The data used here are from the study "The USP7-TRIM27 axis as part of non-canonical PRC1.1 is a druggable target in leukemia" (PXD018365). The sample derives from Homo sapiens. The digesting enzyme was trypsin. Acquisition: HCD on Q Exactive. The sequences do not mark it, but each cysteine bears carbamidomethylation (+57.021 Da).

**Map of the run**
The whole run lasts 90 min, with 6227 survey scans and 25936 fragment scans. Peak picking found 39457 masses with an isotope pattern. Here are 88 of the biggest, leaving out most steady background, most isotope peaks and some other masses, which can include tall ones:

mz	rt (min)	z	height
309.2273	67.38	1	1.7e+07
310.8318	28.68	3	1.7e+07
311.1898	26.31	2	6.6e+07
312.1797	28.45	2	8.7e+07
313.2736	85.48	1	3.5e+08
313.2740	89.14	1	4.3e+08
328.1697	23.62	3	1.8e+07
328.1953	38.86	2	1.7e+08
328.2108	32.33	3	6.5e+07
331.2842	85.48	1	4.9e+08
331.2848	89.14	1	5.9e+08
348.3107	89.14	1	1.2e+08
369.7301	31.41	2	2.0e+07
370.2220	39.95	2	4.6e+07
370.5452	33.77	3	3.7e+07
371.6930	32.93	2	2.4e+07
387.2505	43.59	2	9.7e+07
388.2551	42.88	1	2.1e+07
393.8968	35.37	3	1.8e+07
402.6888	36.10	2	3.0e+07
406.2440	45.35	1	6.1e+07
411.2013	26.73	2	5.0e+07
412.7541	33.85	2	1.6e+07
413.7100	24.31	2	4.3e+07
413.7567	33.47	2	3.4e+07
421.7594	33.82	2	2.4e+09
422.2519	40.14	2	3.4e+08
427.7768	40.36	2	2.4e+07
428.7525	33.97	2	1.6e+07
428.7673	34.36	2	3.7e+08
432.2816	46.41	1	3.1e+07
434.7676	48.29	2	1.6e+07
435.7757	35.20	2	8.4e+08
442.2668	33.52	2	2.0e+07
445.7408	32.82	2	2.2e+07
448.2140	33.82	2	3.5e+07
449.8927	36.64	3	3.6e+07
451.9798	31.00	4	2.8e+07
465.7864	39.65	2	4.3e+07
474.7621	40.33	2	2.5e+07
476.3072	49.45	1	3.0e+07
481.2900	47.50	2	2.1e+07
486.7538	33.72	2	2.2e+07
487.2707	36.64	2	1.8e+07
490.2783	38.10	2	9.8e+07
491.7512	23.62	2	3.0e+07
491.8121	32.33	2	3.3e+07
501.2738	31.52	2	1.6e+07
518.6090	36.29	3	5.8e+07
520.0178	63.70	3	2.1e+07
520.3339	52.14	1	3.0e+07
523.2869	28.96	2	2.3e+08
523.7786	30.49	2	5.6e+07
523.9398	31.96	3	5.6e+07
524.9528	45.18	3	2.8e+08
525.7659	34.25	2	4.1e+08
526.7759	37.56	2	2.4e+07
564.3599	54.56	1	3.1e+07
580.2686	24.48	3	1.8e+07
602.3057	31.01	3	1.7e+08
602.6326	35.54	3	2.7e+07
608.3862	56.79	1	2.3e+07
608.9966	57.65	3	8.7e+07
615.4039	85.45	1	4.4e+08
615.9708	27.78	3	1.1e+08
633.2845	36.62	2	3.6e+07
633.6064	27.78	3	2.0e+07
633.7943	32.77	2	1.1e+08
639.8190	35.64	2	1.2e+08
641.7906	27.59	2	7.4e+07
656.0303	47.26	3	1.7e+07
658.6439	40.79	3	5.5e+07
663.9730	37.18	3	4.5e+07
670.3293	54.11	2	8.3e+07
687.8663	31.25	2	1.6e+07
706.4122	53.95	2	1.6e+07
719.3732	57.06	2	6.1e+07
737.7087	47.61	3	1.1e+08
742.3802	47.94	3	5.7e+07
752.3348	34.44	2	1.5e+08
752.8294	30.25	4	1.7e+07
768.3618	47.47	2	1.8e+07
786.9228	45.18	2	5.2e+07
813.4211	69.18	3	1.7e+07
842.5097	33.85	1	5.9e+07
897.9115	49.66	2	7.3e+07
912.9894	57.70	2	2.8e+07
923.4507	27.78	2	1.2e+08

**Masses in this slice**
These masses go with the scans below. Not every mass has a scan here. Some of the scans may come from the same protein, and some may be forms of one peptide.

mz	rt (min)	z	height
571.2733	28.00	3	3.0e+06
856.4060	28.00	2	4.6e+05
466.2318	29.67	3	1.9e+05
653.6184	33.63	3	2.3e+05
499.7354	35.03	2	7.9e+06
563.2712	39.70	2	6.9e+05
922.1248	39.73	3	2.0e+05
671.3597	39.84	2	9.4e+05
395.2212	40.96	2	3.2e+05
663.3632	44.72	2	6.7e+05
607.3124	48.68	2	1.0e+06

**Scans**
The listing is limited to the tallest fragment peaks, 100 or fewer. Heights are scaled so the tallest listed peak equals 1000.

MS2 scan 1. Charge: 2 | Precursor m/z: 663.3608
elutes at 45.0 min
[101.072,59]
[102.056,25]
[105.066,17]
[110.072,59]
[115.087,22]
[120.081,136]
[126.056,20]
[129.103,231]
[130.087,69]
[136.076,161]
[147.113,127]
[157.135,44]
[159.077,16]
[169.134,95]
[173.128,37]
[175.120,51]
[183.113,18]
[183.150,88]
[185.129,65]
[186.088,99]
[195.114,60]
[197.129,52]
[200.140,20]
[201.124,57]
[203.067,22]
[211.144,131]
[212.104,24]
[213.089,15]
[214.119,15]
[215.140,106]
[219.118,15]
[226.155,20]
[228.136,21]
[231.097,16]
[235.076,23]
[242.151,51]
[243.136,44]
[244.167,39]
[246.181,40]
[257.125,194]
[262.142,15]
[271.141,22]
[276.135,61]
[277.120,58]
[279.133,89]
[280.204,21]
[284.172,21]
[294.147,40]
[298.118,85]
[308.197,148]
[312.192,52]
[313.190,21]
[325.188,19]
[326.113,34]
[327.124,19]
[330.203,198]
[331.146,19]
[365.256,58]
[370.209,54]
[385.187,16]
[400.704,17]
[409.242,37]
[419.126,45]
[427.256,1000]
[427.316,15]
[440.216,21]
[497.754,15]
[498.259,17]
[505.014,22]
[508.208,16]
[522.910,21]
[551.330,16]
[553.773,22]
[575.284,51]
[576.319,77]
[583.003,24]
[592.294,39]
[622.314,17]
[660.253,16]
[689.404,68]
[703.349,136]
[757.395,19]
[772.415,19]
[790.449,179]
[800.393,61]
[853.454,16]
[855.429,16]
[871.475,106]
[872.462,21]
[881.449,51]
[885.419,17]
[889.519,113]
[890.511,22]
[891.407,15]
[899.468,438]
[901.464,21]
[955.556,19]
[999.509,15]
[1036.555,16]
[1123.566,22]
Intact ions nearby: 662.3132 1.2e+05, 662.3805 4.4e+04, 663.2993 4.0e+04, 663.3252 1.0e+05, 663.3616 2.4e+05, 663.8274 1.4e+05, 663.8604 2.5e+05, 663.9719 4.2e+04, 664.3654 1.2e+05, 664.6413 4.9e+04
Peaks accounted for: 330.203 y3+, 427.256 y4+, 575.284 b5+, 703.349 b7+, 800.393 b8+, 400.704 b8++, 899.468 b9+, 102.056 y1-H2O+, 215.140 y2-H2O+, 312.192 y3-H2O+, 409.242 y4-H2O+, 881.449 b9-H2O+, 871.475 a9+, 308.197 internal-PPL, 325.188 internal-GAPV
Candidate: KMTVN[+0.9840]GAPVPPLT - 75%

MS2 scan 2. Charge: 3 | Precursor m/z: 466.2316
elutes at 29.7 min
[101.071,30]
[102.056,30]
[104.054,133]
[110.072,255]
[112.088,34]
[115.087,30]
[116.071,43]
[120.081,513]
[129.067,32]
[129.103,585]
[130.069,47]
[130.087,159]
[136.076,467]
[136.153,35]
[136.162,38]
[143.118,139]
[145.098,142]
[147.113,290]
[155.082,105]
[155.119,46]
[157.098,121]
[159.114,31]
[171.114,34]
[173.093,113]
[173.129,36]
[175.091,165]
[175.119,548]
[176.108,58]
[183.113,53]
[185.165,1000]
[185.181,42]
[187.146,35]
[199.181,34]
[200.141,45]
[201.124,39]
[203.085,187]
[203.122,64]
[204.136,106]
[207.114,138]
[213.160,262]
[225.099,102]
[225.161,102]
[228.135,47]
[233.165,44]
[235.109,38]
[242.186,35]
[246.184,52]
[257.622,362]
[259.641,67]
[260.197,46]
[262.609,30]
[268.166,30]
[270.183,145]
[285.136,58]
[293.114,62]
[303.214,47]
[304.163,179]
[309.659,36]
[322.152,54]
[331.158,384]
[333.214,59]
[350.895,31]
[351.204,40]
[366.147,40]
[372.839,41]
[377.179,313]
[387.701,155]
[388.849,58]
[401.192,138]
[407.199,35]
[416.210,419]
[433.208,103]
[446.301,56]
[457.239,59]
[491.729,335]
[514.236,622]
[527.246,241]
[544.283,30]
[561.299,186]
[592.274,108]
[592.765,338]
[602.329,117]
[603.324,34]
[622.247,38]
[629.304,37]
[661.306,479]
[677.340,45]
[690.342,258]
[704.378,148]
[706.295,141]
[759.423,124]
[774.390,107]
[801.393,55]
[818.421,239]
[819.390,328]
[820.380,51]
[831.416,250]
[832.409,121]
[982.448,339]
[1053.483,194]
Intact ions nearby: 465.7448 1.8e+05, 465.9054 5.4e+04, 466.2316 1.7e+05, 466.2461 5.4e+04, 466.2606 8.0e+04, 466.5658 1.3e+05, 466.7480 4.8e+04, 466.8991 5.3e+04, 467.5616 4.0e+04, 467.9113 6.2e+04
Peaks accounted for: 175.119 y1+, 304.163 y2+, 433.208 y3+, 561.299 y4+, 690.342 y5+, 819.390 y6+, 982.448 y7+, 491.729 y7++, 1053.483 y8+, 527.246 y8++, 592.765 y9++, 213.160 b2+, 401.192 y6-H2O++, 185.165 a2+, 366.147 internal-MAY, 102.056 imm E, 104.054 imm M, 112.088 imm R-NH3, 136.076 imm Y
Candidate: LVMAYEEKEER - 99%
Probably co-isolated: VGLFHSDR, charge 2, m/z 465.74; its peaks: 157.098 b2+, 270.183 b3+, 377.179 y3+, 514.236 y4+, 661.306 y5+, 774.390 y6+, 831.416 y7+

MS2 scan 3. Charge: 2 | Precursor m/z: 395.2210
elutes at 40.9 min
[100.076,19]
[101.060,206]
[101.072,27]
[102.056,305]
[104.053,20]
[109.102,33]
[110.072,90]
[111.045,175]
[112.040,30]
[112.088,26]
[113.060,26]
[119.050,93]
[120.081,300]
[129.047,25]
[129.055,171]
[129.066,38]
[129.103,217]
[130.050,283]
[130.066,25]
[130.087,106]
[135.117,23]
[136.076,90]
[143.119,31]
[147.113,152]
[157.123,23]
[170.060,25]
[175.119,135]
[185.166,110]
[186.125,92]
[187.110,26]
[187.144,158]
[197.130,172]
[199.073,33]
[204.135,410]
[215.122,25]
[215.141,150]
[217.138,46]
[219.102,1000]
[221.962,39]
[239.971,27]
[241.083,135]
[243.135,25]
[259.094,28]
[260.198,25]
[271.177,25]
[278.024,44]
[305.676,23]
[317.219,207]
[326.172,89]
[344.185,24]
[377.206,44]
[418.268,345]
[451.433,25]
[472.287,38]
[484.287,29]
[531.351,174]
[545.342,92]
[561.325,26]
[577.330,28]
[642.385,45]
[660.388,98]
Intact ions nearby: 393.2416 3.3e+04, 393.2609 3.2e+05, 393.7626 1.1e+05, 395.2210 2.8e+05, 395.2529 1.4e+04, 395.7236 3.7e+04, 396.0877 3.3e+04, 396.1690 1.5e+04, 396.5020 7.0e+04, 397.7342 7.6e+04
Peaks accounted for: 147.113 y1+, 204.135 y2+, 317.219 y3+, 418.268 y4+, 660.388 y6+, 243.135 b2+, 129.103 y1-H2O+, 130.087 y1-NH3+, 186.125 y2-H2O+, 187.110 y2-NH3+, 642.385 y6-H2O+, 102.056 a1+, 215.141 a2+, 344.185 a3+
Candidate: ELETLGK - 70%; EEISLAK - 15%; EELLGTK - 10%
The fragments do not clearly separate these candidates.

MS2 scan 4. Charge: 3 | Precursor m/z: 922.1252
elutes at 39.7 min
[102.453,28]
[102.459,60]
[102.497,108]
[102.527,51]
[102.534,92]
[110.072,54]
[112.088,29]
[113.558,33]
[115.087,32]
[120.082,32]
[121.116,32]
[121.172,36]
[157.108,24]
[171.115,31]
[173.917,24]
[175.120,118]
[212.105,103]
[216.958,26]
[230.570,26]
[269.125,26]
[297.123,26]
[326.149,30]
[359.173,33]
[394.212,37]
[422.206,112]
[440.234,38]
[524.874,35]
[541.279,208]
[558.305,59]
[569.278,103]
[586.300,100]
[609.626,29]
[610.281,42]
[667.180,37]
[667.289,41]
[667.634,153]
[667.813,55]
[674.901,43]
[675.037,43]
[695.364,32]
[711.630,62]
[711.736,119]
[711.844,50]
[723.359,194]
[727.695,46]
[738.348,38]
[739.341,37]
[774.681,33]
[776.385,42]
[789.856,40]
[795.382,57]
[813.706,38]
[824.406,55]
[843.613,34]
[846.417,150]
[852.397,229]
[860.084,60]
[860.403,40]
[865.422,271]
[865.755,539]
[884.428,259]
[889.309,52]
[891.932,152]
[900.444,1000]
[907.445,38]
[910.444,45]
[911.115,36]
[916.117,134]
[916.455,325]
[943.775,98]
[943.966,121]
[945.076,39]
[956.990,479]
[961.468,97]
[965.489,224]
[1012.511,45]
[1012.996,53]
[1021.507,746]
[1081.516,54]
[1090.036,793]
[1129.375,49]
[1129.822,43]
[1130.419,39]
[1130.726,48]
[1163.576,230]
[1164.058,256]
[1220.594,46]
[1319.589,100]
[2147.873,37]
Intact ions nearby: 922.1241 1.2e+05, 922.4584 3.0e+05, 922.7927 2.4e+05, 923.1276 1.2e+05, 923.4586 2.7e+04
Peaks accounted for: 175.120 y1+, 846.417 y15++, 961.468 y17++, 1090.036 y20++, 157.108 y1-H2O+, 1021.507 y9-NH3+, 1081.516 y20-NH3++, 112.088 imm R-NH3, 120.082 imm F
Candidate: RWQLSVATEQPELEGPREGYGGFR as its M+2 isotope - 35%; RWQ[+0.9840]LSVATEQPELEGPREGYGGFR as its M+1 isotope - 15%
The 1 Da shift has two readings: isotope or deamidation.

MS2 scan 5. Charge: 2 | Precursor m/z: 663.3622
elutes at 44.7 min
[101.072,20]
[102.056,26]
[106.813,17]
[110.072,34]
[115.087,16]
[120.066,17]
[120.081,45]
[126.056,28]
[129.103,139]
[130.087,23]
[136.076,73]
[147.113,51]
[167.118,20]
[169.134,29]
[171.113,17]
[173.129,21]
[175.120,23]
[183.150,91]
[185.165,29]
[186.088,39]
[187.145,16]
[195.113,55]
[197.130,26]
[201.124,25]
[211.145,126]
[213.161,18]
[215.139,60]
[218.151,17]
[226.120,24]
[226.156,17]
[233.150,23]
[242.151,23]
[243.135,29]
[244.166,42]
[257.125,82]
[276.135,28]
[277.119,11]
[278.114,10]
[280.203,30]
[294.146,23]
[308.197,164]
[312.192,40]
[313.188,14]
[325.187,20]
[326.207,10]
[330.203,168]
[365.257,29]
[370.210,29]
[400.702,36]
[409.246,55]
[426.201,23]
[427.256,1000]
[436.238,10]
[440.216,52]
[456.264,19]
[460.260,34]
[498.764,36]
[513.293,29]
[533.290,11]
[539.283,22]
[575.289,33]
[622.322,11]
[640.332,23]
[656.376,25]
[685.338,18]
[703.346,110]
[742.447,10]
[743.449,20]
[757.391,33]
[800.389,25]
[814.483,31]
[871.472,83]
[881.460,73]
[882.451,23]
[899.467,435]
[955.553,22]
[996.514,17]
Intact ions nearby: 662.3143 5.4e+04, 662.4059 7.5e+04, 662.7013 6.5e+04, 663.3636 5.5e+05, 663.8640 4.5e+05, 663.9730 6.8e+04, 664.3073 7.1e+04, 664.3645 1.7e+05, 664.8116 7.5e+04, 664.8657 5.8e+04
Peaks accounted for: 120.066 y1+, 233.150 y2+, 330.203 y3+, 427.256 y4+, 460.260 b4+, 575.289 b5+, 703.346 b7+, 400.702 b8++, 899.467 b9+, 996.514 b10+, 498.764 b10++, 102.056 y1-H2O+, 215.139 y2-H2O+, 312.192 y3-H2O+, 409.246 y4-H2O+, 685.338 b7-H2O+, 881.460 b9-H2O+, 871.472 a9+, 167.118 internal-PP-CO, 169.134 internal-PV-CO, 173.129 internal-TV-CO, 183.150 internal-PL-CO, 195.113 internal-PP, 197.130 internal-PV, 201.124 internal-TV, 211.145 internal-PL, 226.120 internal-GAP, 308.197 internal-PPL, 325.187 internal-GAPV
Candidate: KMTVN[+0.9840]GAPVPPLT - 98%

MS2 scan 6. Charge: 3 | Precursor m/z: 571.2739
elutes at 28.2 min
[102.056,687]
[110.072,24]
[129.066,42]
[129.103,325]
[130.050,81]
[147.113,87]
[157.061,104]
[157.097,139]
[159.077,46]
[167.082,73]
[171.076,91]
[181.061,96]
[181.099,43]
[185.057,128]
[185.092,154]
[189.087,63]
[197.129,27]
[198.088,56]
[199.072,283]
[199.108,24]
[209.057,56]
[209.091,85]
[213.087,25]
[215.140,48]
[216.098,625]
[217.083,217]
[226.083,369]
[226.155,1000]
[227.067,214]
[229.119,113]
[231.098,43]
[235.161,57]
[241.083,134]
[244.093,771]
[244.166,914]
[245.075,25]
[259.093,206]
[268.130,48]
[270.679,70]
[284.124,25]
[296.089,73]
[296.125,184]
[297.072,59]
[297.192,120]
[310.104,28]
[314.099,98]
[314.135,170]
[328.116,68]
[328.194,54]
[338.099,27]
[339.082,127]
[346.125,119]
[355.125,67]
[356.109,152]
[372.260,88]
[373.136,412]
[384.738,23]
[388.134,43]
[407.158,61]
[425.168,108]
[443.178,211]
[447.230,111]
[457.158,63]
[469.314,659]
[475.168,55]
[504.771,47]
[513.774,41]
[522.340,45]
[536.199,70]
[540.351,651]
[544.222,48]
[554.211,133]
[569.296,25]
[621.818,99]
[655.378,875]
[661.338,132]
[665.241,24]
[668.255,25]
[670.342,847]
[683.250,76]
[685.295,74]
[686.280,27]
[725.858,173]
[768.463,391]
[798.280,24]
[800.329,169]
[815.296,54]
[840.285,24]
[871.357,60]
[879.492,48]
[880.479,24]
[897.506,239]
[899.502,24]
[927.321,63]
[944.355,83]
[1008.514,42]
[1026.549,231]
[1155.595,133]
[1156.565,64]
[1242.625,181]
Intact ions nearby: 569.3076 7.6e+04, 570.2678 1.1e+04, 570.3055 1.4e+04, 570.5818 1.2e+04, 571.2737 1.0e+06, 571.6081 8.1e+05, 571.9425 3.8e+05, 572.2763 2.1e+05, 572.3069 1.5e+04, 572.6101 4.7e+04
Peaks accounted for: 147.113 y1+, 244.166 y2+, 372.260 y3+, 469.314 y4+, 235.161 y4++, 540.351 y5+, 270.679 y5++, 655.378 y6+, 328.194 y6++, 768.463 y7+, 384.738 y7++, 897.506 y8+, 1026.549 y9+, 513.774 y9++, 1155.595 y10+, 1242.625 y11+, 621.818 y11++, 670.342 y12++, 447.230 y12+++, 244.093 b2+, 373.136 b3+, 944.355 b8+, 129.103 y1-H2O+, 226.155 y2-H2O+, 879.492 y8-H2O+, 880.479 y8-NH3+, 504.771 y9-H2O++, 569.296 y10-H2O++, 661.338 y12-H2O++, 725.858 y13-H2O++, 226.083 b2-H2O+, 227.067 b2-NH3+, 355.125 b3-H2O+, 356.109 b3-NH3+, 668.255 b6-H2O+, 798.280 b7-NH3+, 927.321 b8-NH3+, 216.098 a2+, 157.097 internal-PS-CO, 167.082 internal-PS-H2O, 185.092 internal-PS, 189.087 internal-SE-CO, 199.072 internal-SE-H2O, 217.083 internal-SE, 229.119 internal-ID, 231.098 internal-EE-CO, 241.083 internal-EE-H2O, 259.093 internal-EE, 284.124 internal-DAP, 296.125 internal-EPS-H2O, 297.192 internal-APK, 314.135 internal-EPS, 328.116 internal-SEE-H2O, 346.125 internal-SEE, 388.134 internal-EEE, 443.178 internal-EEPS, 475.168 internal-SEEE, 102.056 imm E
Candidate: NEEPSEEEIDAPKPK - 99%

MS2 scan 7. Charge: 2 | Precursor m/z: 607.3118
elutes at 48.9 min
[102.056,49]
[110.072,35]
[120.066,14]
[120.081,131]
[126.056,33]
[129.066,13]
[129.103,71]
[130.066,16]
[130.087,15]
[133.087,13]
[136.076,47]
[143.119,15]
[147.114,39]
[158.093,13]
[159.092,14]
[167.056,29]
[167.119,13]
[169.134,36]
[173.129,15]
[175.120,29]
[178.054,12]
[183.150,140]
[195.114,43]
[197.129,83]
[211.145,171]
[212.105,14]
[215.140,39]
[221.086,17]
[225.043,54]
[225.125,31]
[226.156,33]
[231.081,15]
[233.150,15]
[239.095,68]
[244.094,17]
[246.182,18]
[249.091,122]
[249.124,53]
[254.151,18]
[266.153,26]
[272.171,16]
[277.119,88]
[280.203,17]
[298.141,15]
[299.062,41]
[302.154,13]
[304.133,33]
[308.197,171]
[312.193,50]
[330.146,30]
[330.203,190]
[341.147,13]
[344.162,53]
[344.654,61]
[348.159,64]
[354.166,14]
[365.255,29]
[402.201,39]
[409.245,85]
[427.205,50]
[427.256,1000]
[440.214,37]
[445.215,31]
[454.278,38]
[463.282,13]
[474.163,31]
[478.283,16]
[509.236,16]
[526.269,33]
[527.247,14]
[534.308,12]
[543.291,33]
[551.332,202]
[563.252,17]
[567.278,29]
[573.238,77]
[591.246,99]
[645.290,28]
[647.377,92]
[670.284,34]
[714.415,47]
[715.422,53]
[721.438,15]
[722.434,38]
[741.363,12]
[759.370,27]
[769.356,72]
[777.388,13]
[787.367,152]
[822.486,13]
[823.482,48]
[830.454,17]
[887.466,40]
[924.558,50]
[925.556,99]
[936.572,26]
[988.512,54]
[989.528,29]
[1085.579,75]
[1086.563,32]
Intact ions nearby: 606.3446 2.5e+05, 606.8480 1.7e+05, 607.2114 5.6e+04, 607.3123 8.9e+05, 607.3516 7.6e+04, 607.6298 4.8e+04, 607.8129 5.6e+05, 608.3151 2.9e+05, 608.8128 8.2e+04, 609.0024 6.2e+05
Compared with scan 5, the neutral mass is about 112.10 Da lighter. Shared peaks include scan 5's y1+, y2+, y3+ and y4+. Moved by the same mass: scan 5's b4+ to 348.159 (b3+ here), b7+ to 591.246 (b6+ here), b9+ to 787.367 (b8+ here).
Peaks accounted for: 120.066 y1+, 233.150 y2+, 330.203 y3+, 427.256 y4+, 249.091 b2+, 348.159 b3+, 591.246 b6+, 787.367 b8+, 102.056 y1-H2O+, 215.140 y2-H2O+, 312.193 y3-H2O+, 409.245 y4-H2O+, 231.081 b2-H2O+, 330.146 b3-H2O+, 527.247 b6-CH4SO+, 573.238 b6-H2O+, 670.284 b7-H2O+, 769.356 b8-H2O+, 563.252 a6+, 759.370 a8+, 244.094 internal-N[+0.9840]GA, 308.197 internal-PPL, 341.147 internal-N[+0.9840]GAP
Candidate: M[+15.9949]TVN[+0.9840]GAPVPPLT - 95%

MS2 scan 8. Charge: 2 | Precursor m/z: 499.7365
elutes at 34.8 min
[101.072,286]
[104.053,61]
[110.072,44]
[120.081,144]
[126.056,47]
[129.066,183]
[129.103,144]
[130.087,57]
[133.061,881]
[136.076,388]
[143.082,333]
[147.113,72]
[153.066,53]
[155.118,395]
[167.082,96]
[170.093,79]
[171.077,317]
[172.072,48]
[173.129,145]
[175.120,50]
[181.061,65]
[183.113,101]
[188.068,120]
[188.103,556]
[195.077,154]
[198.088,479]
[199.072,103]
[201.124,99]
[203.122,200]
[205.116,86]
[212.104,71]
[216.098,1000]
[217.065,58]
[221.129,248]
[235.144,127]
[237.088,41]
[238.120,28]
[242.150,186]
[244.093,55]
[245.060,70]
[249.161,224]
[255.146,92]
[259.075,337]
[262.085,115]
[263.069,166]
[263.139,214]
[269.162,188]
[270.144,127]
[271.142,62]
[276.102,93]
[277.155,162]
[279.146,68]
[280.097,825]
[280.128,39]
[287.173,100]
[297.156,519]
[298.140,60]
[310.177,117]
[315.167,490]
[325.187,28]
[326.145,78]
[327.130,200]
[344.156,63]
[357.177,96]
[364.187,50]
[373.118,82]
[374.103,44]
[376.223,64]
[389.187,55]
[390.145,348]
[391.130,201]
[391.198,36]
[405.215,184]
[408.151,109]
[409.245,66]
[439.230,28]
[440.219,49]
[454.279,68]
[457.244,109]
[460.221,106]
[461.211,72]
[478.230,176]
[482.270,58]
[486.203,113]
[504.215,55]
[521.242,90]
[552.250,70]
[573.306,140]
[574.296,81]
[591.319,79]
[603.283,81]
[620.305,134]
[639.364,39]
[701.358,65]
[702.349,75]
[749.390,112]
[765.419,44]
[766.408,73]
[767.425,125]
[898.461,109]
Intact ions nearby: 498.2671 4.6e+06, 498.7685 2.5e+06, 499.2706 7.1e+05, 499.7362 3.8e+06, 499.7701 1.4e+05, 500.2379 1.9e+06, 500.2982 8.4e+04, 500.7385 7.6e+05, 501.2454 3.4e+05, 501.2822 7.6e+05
Peaks accounted for: -
Candidate: no reliable match

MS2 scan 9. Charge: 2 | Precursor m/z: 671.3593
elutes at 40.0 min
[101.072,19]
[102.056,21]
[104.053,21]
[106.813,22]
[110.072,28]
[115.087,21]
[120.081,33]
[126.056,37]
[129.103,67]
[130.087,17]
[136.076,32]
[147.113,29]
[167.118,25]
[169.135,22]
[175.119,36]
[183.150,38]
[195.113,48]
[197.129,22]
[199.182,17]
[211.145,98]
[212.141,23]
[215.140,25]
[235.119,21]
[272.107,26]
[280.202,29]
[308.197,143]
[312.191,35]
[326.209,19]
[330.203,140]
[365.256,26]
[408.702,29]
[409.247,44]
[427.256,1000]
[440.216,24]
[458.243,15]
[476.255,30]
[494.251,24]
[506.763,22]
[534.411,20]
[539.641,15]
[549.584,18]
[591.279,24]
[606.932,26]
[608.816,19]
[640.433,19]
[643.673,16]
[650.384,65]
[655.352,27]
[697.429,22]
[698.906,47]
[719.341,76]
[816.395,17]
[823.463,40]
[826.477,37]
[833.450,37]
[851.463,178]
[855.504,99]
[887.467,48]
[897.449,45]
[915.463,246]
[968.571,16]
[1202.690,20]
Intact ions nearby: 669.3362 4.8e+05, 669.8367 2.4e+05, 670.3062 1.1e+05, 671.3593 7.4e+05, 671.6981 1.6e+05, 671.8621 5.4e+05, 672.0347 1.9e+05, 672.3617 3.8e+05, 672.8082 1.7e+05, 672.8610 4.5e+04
Relative to scan 5, the neutral mass is about 15.99 Da heavier. Shared peaks include that scan's y3+ and y4+. Moved by the same mass, divided by the ion's charge: scan 5's b4+ to 476.255, b5+ to 591.279, b7+ to 719.341, b8++ to 408.702, b9+ to 915.463.
Peaks accounted for: 330.203 y3+, 427.256 y4+, 476.255 b4+, 591.279 b5+, 719.341 b7+, 816.395 b8+, 408.702 b8++, 915.463 b9+, 506.763 b10++, 102.056 y1-H2O+, 215.140 y2-H2O+, 312.191 y3-H2O+, 409.247 y4-H2O+, 212.141 b2-CH4SO+, 851.463 b9-CH4SO+, 897.449 b9-H2O+, 887.467 a9+, 167.118 internal-PP-CO, 169.135 internal-PV-CO, 183.150 internal-PL-CO, 195.113 internal-PP, 197.129 internal-PV, 211.145 internal-PL, 308.197 internal-PPL, 104.053 imm M
Candidate: KM[+15.9949]TVN[+0.9840]GAPVPPLT - 98%

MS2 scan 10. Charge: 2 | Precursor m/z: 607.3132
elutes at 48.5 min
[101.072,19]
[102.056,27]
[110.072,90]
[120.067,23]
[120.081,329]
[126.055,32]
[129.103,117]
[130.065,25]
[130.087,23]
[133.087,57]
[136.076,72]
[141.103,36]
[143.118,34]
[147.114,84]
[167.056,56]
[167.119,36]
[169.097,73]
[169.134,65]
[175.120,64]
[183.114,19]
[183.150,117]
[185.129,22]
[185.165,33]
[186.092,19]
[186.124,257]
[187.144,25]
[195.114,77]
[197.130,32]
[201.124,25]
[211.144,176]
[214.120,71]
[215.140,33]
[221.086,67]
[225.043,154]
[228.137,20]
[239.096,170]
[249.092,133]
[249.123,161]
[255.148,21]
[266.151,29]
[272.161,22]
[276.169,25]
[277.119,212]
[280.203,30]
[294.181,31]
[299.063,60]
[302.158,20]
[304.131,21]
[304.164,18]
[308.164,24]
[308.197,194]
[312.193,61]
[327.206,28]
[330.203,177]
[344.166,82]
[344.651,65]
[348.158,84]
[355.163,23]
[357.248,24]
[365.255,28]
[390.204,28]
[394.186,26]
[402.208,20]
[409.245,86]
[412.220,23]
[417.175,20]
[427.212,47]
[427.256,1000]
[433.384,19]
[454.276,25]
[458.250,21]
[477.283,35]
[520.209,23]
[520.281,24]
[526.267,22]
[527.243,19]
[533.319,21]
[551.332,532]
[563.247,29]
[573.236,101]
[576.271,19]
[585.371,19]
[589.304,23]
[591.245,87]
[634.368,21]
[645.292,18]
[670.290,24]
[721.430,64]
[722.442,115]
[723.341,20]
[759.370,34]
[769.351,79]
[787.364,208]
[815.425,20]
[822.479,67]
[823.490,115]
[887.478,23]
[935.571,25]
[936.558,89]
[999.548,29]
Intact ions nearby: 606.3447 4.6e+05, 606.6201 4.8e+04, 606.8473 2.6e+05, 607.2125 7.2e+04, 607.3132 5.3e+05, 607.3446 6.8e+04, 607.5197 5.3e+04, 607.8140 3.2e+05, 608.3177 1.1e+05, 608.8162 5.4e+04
The same precursor as scan 7 and at about the same time. The peaks in common include that scan's b2+, b3+, b6+, b8+, y1+, y3+ and y4+.
Peaks accounted for: 120.067 y1+, 330.203 y3+, 427.256 y4+, 249.092 b2+, 348.158 b3+, 520.209 b5+, 591.245 b6+, 787.364 b8+, 102.056 y1-H2O+, 215.140 y2-H2O+, 312.193 y3-H2O+, 409.245 y4-H2O+, 527.243 b6-CH4SO+, 573.236 b6-H2O+, 670.290 b7-H2O+, 769.351 b8-H2O+, 563.247 a6+, 759.370 a8+, 294.181 internal-PVP, 308.197 internal-PPL
Candidate: M[+15.9949]TVN[+0.9840]GAPVPPLT - 95%

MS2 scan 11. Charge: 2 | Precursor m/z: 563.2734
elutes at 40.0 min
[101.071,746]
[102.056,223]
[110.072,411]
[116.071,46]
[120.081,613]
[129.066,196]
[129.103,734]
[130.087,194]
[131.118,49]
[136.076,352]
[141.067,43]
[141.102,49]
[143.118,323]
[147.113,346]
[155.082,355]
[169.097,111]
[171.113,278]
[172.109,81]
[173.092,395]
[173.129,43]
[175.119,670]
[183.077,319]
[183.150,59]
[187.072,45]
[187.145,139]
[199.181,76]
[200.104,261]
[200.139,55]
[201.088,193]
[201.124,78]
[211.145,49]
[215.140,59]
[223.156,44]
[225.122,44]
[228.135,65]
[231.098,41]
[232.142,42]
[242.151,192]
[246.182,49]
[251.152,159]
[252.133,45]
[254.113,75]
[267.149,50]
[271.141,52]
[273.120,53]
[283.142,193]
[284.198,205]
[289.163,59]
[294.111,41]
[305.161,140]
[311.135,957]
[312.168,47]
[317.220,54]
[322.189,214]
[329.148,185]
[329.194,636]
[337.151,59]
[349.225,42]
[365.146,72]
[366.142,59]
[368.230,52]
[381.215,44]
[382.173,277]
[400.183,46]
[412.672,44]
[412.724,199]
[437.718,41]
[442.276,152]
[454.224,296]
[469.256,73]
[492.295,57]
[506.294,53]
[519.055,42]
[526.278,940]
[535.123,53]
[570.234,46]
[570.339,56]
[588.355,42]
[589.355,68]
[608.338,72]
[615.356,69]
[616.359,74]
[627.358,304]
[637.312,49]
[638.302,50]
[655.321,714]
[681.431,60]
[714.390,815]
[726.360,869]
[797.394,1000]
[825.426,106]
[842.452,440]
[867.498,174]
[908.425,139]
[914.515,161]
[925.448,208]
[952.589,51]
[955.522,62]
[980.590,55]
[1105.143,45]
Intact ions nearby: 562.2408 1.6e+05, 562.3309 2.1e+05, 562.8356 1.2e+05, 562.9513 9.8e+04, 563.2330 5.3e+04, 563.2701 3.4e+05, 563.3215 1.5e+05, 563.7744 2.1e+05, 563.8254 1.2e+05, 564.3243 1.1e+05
Peaks accounted for: 175.119 y1+, 322.189 y2+, 469.256 y3+, 526.278 y4+, 655.321 y5+, 726.360 y6+, 797.394 y7+, 925.448 y8+, 201.088 b2+, 329.148 b3+, 400.183 b4+, 305.161 y2-NH3+, 637.312 y5-H2O+, 908.425 y8-NH3+, 454.224 y8-H2O++, 183.077 b2-H2O+, 311.135 b3-H2O+, 382.173 b4-H2O+, 102.056 a1+, 173.092 a2+, 172.109 internal-AQ-CO, 187.072 internal-EG, 200.104 internal-AQ, 271.141 internal-AQA, 101.071 imm Q, 120.081 imm F
Candidate: EAQAAEGFFR - 99%

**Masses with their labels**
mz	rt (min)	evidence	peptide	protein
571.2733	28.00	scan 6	NEEPSEEEIDAPKPK	DDX21
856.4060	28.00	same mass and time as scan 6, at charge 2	NEEPSEEEIDAPKPK	DDX21
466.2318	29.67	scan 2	LVMAYEEKEER	CBX7
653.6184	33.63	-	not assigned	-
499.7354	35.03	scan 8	not assigned	-
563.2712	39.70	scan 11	EAQAAEGFFR	CBX7
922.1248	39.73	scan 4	RWQLSVATEQPELEGPREGYGGFR as its M+2 isotope (only a guess)	DDX21, if the peptide is right
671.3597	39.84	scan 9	KM[+15.9949]TVN[+0.9840]GAPVPPLT	PCGF2
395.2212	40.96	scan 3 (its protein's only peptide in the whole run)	ELETLGK (uncertain)	UTP23, if the peptide is right (rests on one peptide)
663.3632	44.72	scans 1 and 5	KMTVN[+0.9840]GAPVPPLT	PCGF2
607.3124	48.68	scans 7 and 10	M[+15.9949]TVN[+0.9840]GAPVPPLT	PCGF2

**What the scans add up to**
- Scans 2 and 11: 2 peptides of Chromobox protein homolog 7 (CBX7, O95931). These scans cover residues 53-63 and 236-245 of its 251 residues.
- Scans 5, 7, 9 and 10: 2 peptides of Polycomb group RING finger protein 2 (PCGF2, P35227). These scans cover residues 332-344 of its 344 residues. Scan 1 may belong here too.